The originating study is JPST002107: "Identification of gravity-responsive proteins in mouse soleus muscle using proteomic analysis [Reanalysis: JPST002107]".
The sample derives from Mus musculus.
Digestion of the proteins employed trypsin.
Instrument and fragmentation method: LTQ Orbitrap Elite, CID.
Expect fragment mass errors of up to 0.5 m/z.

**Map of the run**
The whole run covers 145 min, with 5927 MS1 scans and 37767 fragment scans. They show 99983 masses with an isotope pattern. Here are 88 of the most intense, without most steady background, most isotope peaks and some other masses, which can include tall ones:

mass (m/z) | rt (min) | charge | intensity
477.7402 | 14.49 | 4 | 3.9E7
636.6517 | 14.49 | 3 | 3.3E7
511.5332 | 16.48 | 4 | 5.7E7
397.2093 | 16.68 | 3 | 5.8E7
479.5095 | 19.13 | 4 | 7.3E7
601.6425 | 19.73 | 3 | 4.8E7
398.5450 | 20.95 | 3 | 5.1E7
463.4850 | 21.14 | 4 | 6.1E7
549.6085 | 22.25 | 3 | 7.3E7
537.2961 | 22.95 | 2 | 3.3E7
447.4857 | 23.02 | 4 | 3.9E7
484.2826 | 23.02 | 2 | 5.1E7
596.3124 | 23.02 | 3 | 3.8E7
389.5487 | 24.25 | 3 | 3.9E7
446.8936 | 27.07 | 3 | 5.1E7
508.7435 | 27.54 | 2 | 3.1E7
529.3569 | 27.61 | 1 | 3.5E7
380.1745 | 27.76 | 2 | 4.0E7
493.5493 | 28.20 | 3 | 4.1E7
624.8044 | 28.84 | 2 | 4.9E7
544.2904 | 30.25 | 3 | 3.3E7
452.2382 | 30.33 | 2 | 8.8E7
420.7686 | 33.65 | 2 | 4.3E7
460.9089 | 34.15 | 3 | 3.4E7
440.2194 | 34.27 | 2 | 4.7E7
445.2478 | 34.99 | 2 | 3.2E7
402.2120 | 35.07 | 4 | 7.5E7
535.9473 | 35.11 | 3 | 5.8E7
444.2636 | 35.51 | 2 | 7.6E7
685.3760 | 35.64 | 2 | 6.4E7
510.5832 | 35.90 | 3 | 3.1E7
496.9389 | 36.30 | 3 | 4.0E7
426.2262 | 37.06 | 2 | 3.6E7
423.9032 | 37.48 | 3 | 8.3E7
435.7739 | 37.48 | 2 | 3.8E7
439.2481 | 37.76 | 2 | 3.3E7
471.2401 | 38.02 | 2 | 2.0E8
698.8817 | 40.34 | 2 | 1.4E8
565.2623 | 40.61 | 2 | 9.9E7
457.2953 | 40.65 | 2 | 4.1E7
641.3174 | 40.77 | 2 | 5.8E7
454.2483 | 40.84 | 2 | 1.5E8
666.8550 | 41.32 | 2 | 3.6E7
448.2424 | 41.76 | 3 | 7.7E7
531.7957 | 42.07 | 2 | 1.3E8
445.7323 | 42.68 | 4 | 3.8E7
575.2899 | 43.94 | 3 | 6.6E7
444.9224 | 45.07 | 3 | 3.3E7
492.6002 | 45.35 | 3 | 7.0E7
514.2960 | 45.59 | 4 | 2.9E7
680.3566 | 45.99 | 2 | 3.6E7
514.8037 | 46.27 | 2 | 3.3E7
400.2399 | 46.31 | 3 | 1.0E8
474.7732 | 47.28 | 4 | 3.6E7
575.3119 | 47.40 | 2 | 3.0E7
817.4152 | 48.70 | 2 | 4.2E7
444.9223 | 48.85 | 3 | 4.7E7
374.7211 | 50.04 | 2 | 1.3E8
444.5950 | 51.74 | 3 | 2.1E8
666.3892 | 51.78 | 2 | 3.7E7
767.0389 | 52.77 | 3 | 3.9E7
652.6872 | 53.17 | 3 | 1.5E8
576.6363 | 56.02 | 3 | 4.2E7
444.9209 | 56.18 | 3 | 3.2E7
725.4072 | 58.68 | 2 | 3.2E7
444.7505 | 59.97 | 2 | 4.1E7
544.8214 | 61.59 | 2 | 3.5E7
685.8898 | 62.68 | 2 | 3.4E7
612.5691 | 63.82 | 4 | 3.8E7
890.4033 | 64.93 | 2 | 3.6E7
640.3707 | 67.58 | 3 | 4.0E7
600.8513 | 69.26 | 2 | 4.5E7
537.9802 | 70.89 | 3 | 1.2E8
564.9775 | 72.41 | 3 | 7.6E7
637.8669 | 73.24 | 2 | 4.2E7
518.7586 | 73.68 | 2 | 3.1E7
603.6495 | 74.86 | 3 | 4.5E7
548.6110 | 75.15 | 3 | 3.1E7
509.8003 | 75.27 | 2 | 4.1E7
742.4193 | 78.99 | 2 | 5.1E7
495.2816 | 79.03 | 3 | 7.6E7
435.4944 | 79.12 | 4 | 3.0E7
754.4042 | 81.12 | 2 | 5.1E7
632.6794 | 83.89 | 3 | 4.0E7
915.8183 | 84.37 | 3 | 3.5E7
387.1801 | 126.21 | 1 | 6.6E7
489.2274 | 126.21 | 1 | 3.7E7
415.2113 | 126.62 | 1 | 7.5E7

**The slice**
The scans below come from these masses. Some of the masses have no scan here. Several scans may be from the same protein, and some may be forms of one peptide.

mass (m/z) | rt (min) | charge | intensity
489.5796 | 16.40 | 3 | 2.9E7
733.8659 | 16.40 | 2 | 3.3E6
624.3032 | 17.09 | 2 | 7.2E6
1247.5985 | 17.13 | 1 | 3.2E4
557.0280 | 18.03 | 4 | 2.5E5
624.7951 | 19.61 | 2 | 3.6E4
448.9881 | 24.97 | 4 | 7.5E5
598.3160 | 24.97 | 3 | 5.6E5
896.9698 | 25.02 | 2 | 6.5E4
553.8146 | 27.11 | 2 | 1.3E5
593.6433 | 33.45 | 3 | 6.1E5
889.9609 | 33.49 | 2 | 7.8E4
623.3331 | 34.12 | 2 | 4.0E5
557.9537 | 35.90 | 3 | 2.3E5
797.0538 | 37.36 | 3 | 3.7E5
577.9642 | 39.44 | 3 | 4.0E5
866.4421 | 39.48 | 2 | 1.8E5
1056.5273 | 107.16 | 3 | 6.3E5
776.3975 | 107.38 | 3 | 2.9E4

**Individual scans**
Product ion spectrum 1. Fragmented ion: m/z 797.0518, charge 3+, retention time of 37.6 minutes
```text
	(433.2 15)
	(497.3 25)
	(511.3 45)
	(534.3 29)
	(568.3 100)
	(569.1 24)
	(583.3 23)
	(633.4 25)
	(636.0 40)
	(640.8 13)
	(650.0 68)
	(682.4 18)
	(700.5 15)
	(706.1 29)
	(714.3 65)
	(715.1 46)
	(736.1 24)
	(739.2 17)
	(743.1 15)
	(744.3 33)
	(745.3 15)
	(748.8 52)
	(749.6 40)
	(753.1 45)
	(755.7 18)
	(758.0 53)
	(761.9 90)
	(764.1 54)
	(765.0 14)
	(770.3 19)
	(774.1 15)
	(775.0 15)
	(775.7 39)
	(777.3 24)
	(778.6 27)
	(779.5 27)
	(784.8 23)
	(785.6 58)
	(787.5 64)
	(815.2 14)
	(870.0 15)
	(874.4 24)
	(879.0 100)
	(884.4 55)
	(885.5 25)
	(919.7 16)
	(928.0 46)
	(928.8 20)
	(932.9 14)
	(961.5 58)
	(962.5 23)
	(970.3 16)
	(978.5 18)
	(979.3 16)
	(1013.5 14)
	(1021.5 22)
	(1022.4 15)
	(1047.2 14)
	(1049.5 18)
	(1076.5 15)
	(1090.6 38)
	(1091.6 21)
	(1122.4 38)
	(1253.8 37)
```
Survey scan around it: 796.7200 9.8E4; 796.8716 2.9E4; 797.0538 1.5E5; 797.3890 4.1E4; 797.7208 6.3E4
Suggested sequence: RAPEEVSDHNYESIQVTSAQK picked at isotope +1
How sure: 75%
Also possible: RAPEEVSDHN[Deamidated]YESIQVTSAQK (confidence 15%)
The 1 Da shift has two readings: isotope or deamidation.
Protein: Delta(3,5)-Delta(2,4)-dienoyl-CoA isomerase, mitochondrial (Ech1, O35459)
What each peak is for the first candidate: 433.2: y4; 511.3: b9 2+; 534.3: y5; 568.3: b10 2+; 583.3: b5; 633.4: y6; 640.8: b11-H2O 2+; 650.0: b11 2+; 682.4: b6; 714.3: b12 2+; 753.1: y13 2+; 758.0: b13 2+; 874.4: y8; 884.4: b8; 885.5: b8 13C; 928.0: b16 2+; 961.5: y9; 962.5: y9 13C; 978.5: b17 2+; 1021.5: b9; 1022.4: b9 13C; 1090.6: y10; 1091.6: y10 13C; 1253.8: y11

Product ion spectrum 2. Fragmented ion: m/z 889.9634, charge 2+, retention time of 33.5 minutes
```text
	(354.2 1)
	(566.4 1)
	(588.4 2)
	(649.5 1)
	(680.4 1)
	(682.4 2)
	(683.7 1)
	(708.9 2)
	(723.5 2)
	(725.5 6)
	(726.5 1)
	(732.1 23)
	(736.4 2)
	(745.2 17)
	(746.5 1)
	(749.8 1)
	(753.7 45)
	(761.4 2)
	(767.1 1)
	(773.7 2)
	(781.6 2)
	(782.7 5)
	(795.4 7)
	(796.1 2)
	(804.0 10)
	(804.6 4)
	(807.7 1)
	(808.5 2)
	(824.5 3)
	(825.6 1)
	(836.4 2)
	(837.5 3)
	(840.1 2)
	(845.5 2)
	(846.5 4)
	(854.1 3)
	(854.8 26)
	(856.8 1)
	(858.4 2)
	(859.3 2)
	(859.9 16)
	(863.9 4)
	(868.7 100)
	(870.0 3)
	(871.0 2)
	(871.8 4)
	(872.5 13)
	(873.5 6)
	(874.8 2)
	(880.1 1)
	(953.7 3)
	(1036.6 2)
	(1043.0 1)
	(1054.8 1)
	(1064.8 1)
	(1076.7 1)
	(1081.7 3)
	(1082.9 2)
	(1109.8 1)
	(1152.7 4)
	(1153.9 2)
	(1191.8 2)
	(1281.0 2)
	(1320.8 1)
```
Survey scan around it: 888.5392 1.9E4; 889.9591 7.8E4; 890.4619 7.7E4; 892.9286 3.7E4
Suggested sequence: TATPQQAQEVHEK[Carbamyl]LR
How sure: 85%
Protein: Triosephosphate isomerase (Tpi1, P17751)
What each peak is: 725.5: y5; 726.5: y5 13C; 753.7: y12 2+; 804.0: y13 2+; 824.5: y6; 825.6: y6 13C; 953.7: y7; 1081.7: y8; 1152.7: y9

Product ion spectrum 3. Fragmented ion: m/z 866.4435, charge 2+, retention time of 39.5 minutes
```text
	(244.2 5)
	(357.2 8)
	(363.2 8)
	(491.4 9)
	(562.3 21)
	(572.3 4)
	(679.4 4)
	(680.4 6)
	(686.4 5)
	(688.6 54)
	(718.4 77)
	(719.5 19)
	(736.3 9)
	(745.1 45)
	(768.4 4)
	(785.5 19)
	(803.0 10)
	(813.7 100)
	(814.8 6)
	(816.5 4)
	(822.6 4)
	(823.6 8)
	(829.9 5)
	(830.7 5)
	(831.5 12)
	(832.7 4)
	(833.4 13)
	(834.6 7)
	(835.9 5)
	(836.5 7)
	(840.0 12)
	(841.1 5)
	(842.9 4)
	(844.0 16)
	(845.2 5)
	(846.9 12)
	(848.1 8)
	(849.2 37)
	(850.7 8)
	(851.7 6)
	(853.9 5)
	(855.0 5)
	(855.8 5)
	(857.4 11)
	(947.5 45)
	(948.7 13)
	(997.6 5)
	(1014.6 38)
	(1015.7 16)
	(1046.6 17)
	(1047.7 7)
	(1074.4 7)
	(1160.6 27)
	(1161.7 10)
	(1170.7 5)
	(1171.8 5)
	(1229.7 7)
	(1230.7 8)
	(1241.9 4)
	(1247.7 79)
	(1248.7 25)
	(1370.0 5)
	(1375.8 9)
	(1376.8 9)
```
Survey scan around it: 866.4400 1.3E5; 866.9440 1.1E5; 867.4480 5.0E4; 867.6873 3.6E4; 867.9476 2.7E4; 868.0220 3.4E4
Suggested sequence: GWLKSNVNDGVAQSTR
How sure: 99%
Protein: Triosephosphate isomerase (Tpi1, P17751)
What each peak is: 244.2: b2; 357.2: b3; 363.2: y3; 491.4: y4; 562.3: y5; 572.3: b5; 686.4: b6; 688.6: y13 2+; 718.4: y7; 719.5: y7 13C; 745.1: y14 2+; 768.4: b7-NH3; 785.5: b7; 816.5: y8-NH3; 833.4: y8; 834.6: y8 13C; 857.4: parent-H2O 2+; 947.5: y9; 997.6: b9-NH3; 1014.6: b9; 1015.7: b9 13C; 1046.6: y10; 1047.7: y10 13C; 1160.6: y11; 1161.7: y11 13C; 1170.7: b11; 1229.7: y12-H2O; 1230.7: y12-NH3; 1247.7: y12; 1248.7: y12 13C; 1375.8: y13; 1376.8: y13 13C

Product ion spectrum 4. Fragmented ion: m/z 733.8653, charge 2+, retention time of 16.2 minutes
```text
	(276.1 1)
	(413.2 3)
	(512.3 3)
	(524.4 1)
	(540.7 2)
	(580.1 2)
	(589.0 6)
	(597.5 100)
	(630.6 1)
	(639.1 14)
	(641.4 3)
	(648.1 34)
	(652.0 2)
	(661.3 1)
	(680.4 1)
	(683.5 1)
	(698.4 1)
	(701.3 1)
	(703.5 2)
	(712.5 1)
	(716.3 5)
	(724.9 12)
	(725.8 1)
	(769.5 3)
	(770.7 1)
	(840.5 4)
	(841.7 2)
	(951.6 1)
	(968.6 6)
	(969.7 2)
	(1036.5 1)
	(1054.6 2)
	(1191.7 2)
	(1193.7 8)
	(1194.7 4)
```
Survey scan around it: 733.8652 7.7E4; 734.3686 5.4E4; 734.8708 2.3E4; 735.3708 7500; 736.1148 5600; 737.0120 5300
Relative to scan 2, the neutral mass is about 312.20 Da lighter. Moved by the same mass: that scan's y5 to 413.2 (y3 here), y6 to 512.3 (y4 here), y7 to 641.4 (y5 here), y8 to 769.5 (y6 here), y9 to 840.5 (y7 here).
Suggested sequence: TATPQQAQEVHEK
How sure: 99%
Protein: Triosephosphate isomerase (Tpi1, P17751)
What each peak is: 413.2: y3; 512.3: y4; 597.5: y10 2+; 639.1: y11-H2O 2+; 641.4: y5; 648.1: y11 2+; 680.4: b7-H2O; 698.4: b7; 724.9: parent-H2O 2+; 769.5: y6; 770.7: y6 13C; 840.5: y7; 841.7: y7 13C; 968.6: y8; 969.7: y8 13C; 1036.5: b10-H2O; 1054.6: b10; 1191.7: b11; 1193.7: y10; 1194.7: y10 13C

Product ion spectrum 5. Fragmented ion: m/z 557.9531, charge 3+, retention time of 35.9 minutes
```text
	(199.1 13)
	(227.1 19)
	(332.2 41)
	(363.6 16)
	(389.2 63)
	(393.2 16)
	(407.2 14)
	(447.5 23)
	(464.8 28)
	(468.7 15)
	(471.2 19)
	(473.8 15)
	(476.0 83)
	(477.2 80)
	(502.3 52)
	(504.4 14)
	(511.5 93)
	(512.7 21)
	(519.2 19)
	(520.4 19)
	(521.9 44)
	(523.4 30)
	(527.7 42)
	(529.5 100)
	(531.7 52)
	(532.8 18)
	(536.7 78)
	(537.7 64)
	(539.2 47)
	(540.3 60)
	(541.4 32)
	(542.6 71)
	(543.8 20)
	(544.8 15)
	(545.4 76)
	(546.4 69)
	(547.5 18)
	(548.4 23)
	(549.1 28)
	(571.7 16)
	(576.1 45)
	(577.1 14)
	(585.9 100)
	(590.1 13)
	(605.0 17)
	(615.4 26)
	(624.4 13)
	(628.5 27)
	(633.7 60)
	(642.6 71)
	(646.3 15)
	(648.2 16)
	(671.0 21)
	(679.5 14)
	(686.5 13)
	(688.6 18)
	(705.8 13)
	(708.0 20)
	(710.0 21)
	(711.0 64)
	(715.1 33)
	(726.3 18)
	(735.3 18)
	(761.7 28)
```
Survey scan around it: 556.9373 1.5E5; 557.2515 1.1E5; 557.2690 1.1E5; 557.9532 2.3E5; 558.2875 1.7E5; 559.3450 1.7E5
Suggested sequence: no confident match

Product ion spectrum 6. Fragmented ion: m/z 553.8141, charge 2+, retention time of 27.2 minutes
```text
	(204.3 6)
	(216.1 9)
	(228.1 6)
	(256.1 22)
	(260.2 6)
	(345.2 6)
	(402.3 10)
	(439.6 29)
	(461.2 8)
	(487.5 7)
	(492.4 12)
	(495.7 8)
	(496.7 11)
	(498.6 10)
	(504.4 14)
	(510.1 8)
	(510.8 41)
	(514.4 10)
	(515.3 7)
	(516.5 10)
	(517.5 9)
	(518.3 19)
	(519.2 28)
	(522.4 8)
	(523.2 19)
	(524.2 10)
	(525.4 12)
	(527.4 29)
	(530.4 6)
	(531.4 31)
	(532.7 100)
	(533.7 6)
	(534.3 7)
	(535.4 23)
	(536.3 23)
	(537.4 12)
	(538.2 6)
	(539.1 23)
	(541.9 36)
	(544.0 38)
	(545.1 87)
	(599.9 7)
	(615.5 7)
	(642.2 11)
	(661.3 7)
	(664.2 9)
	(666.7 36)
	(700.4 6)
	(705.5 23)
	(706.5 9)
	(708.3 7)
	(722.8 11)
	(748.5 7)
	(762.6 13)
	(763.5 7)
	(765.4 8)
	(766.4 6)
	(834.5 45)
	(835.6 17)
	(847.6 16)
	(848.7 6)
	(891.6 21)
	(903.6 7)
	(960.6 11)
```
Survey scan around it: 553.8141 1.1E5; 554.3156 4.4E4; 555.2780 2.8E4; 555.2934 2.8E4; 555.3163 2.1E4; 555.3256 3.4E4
Suggested sequence: unidentified

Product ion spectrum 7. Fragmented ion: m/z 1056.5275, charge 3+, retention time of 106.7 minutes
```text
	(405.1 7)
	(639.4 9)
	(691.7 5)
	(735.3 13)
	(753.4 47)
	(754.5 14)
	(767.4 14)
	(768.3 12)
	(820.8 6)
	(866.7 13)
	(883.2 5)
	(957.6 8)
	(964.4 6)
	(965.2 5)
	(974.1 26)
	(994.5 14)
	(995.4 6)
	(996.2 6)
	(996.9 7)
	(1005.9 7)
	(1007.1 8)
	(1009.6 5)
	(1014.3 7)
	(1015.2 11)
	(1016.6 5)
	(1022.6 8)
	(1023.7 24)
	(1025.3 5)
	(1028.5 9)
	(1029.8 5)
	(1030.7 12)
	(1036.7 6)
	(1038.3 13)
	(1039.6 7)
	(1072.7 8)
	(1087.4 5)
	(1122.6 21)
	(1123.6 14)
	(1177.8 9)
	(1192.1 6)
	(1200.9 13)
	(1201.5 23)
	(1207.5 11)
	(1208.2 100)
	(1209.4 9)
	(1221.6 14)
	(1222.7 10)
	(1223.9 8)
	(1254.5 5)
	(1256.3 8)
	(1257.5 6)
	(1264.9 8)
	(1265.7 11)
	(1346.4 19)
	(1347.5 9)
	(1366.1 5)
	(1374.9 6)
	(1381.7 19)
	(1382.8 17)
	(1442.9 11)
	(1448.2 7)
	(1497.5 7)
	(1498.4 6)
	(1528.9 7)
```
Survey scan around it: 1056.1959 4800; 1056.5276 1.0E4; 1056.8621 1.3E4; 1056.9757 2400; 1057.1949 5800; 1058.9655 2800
Suggested sequence: THTQDAVPLTLGQEFSGYVQQVQYAMVR picked at isotope +1
How sure: 75%
Also possible: THTQDAVPLTLGQ[Deamidated]EFSGYVQQVQYAMVR (confidence 10%)
Protein: Fumarate hydratase, mitochondrial (Fh, P97807)
What each peak is for the first candidate: 639.4: y5; 735.3: b7-H2O; 753.4: b7; 754.5: b7 13C; 767.4: y6; 994.5: y8; 1022.6: y27 3+; 1122.6: y9; 1123.6: y9 13C; 1200.9: b22 2+; 1207.5: y21 2+; 1221.6: y10; 1222.7: y10 13C; 1264.9: b23 2+; 1346.4: b24 2+; 1381.7: b25 2+

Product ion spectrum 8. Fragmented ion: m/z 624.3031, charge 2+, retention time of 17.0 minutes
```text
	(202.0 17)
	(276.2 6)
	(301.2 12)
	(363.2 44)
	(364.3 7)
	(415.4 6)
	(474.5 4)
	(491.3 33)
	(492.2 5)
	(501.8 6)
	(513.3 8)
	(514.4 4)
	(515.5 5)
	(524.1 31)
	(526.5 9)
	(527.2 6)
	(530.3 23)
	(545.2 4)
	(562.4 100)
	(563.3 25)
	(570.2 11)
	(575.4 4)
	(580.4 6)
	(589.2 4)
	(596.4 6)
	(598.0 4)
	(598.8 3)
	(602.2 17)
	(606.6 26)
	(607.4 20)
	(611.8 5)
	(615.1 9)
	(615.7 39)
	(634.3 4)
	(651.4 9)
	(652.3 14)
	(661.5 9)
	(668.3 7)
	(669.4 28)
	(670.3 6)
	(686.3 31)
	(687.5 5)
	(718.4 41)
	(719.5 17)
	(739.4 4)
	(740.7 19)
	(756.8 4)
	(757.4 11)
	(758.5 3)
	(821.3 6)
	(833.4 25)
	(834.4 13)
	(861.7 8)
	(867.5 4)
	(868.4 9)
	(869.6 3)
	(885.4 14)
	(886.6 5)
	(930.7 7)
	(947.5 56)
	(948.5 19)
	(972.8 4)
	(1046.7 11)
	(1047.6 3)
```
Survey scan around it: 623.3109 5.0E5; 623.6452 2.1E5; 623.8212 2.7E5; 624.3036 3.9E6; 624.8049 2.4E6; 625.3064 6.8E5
Relative to scan 3, the neutral mass is about 484.28 Da lighter. Shared peaks include that scan's y3, y4, y5, y7, y8, y9 and y10. Moved by the same mass: scan 3's b6 to 202.0 (b2 here), b7 to 301.2 (b3 here), b9 to 530.3 (b5 here), b11 to 686.3 (b7 here).
Suggested sequence: SNVNDGVAQSTR
How sure: 99%
Protein: Triosephosphate isomerase (Tpi1, P17751)
What each peak is: 202.0: b2; 276.2: y2; 301.2: b3; 363.2: y3; 364.3: y3 13C; 491.3: y4; 492.2: y4 13C; 513.3: b5-NH3; 524.1: y10 2+; 530.3: b5; 545.2: y5-NH3; 562.4: y5; 563.3: y5 13C; 570.2: b6-NH3; 615.7: parent-H2O 2+; 661.5: y6; 668.3: b7-H2O; 669.4: b7-NH3; 670.3: b7-NH3 13C; 686.3: b7; 687.5: b7 13C; 718.4: y7; 719.5: y7 13C; 739.4: b8-H2O; 757.4: b8; 758.5: b8 13C; 833.4: y8; 834.4: y8 13C; 867.5: b9-H2O; 868.4: b9-NH3; 869.6: b9-NH3 13C; 885.4: b9; 947.5: y9; 948.5: y9 13C; 1046.7: y10; 1047.6: y10 13C

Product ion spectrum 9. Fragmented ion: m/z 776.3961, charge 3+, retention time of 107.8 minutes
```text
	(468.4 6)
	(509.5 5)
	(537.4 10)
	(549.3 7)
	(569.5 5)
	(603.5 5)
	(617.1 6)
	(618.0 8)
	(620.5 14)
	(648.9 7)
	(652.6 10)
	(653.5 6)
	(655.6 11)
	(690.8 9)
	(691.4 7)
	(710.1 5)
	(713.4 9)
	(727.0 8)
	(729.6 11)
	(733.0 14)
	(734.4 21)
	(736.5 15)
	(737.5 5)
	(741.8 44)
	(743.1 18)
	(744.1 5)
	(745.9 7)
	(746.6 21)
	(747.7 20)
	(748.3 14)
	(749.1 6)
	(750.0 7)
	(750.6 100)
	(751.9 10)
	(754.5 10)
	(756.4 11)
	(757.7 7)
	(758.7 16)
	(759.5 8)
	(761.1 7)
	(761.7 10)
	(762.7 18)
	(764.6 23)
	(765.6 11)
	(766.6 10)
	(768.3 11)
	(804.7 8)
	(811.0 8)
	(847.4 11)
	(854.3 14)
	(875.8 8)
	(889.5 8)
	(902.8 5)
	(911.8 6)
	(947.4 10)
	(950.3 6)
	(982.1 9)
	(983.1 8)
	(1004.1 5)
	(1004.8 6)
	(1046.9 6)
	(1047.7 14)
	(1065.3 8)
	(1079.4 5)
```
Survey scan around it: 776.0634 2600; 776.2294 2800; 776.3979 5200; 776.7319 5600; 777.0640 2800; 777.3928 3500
Suggested sequence: VFQDKDAMLNAAFALAADISSK picked at isotope +1
How sure: 45%
Also possible: VFQ[Deamidated]DKDAMLNAAFALAADISSK (confidence 30%); VFQDKDAMLN[Deamidated]AAFALAADISSK (confidence 10%)
Protein: Delta(3,5)-Delta(2,4)-dienoyl-CoA isomerase, mitochondrial (Ech1, O35459)
What each peak is for the first candidate: 549.3: y5; 620.5: y6; 691.4: y7; 761.7: b14 2+ or y15 2+; 889.5: b17 2+; 947.4: b18 2+

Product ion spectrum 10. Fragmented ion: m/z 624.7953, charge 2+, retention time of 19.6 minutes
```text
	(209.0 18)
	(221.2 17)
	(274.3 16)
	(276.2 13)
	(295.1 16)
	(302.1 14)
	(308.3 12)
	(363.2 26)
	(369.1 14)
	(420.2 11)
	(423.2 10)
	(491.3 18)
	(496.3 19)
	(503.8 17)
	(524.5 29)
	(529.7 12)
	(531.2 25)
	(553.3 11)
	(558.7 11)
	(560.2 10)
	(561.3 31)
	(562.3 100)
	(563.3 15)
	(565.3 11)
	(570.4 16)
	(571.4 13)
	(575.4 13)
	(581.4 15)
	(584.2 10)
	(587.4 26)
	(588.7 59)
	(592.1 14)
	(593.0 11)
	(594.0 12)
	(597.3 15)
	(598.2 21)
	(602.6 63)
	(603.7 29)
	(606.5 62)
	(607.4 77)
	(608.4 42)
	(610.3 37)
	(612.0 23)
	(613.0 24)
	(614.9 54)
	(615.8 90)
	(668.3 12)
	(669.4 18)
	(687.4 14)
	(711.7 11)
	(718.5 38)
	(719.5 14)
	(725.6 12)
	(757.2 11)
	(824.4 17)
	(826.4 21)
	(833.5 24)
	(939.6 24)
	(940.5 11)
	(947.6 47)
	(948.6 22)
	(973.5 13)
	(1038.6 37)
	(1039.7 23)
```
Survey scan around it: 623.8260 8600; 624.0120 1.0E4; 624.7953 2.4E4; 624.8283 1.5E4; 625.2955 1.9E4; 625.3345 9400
Against scan 8, the neutral mass is about 0.98 Da heavier. Shared peaks include that scan's y2, y3, y4, y5, y7, y8 and y9.
Suggested sequence: SN[Deamidated]VNDGVAQSTR
How sure: 90%
Protein: Triosephosphate isomerase (Tpi1, P17751)
What each peak is: 274.3: a3; 276.2: y2; 302.1: b3; 363.2: y3; 491.3: y4; 531.2: b5; 562.3: y5; 563.3: y5 13C; 570.4: b6-H2O; 581.4: y11 2+; 615.8: parent-H2O 2+; 669.4: b7-H2O; 687.4: b7; 718.5: y7; 719.5: y7 13C; 833.5: y8; 947.6: y9; 948.6: y9 13C; 973.5: b10

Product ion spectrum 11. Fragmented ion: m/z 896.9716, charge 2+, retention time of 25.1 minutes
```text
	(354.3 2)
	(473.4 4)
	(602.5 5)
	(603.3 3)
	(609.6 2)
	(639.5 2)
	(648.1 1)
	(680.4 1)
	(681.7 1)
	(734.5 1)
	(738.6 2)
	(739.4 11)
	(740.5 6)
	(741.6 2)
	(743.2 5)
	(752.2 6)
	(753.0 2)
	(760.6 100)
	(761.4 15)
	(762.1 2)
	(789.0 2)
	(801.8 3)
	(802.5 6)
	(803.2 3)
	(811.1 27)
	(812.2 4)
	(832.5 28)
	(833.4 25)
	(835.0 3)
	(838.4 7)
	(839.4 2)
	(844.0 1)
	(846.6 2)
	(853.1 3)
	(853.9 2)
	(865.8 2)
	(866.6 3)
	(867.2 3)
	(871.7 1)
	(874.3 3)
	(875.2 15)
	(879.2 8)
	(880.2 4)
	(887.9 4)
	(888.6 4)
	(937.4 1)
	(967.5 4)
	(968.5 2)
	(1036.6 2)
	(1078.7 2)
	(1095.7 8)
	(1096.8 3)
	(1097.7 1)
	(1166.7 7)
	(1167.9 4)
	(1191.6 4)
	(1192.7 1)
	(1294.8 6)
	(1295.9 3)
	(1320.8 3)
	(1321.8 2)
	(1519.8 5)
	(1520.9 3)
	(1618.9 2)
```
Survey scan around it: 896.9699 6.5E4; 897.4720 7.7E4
Compared with scan 2, this peptide measures about 14.02 Da heavier. Moved by the same mass: that scan's y5 to 739.4, y6 to 838.4, y7 to 967.5, y8 to 1095.7, y9 to 1166.7.
Suggested sequence: TATPQQAQEVHEK[Carbamidomethyl]LR
How sure: 85%
Protein: Triosephosphate isomerase (Tpi1, P17751)
What each peak is: 473.4: y3; 602.5: y4; 680.4: b7-H2O; 739.4: y5; 740.5: y5 13C; 760.6: y12 2+; 811.1: y13 2+; 838.4: y6; 839.4: y6 13C; 937.4: b9-H2O; 967.5: y7; 968.5: y7 13C; 1036.6: b10-H2O; 1095.7: y8; 1096.8: y8 13C; 1166.7: y9; 1167.9: y9 13C; 1191.6: b11; 1192.7: b11 13C; 1294.8: y10; 1295.9: y10 13C; 1320.8: b12; 1321.8: b12 13C; 1519.8: y12; 1520.9: y12 13C; 1618.9: b14

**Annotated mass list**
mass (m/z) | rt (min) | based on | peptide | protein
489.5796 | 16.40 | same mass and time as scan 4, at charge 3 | TATPQQAQEVHEK | Tpi1
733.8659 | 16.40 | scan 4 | TATPQQAQEVHEK | Tpi1
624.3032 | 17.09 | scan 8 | SNVNDGVAQSTR | Tpi1
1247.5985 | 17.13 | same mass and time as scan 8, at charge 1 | SNVNDGVAQSTR | Tpi1
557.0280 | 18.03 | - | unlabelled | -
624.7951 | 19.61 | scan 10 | SN[Deamidated]VNDGVAQSTR | Tpi1
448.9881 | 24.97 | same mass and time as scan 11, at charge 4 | TATPQQAQEVHEK[Carbamidomethyl]LR | Tpi1
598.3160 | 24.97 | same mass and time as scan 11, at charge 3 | TATPQQAQEVHEK[Carbamidomethyl]LR | Tpi1
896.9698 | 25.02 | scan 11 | TATPQQAQEVHEK[Carbamidomethyl]LR | Tpi1
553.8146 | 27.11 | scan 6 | unlabelled | -
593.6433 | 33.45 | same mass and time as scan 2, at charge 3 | TATPQQAQEVHEK[Carbamyl]LR | Tpi1
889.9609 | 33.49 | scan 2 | TATPQQAQEVHEK[Carbamyl]LR | Tpi1
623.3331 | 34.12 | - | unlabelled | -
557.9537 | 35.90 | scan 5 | unlabelled | -
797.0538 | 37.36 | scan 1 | RAPEEVSDHNYESIQVTSAQK picked at isotope +1 (uncertain) | Ech1
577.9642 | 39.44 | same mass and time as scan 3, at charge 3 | GWLKSNVNDGVAQSTR | Tpi1
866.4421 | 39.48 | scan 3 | GWLKSNVNDGVAQSTR | Tpi1
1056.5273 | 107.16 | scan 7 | THTQDAVPLTLGQEFSGYVQQVQYAMVR picked at isotope +1 (modification uncertain) | Fh
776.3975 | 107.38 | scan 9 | VFQDKDAMLNAAFALAADISSK picked at isotope +1 (modification uncertain) | Ech1

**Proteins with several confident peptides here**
- Scans 1 and 9: 2 peptides of Delta(3,5)-Delta(2,4)-dienoyl-CoA isomerase, mitochondrial (Ech1, O35459). These scans cover residues 44-64 and 245-266 of its 327 residues.
- Scans 2, 3, 4, 8, 10 and 11: 4 peptides of Triosephosphate isomerase (Tpi1, P17751). These scans cover residues 176-206 of its 249 residues.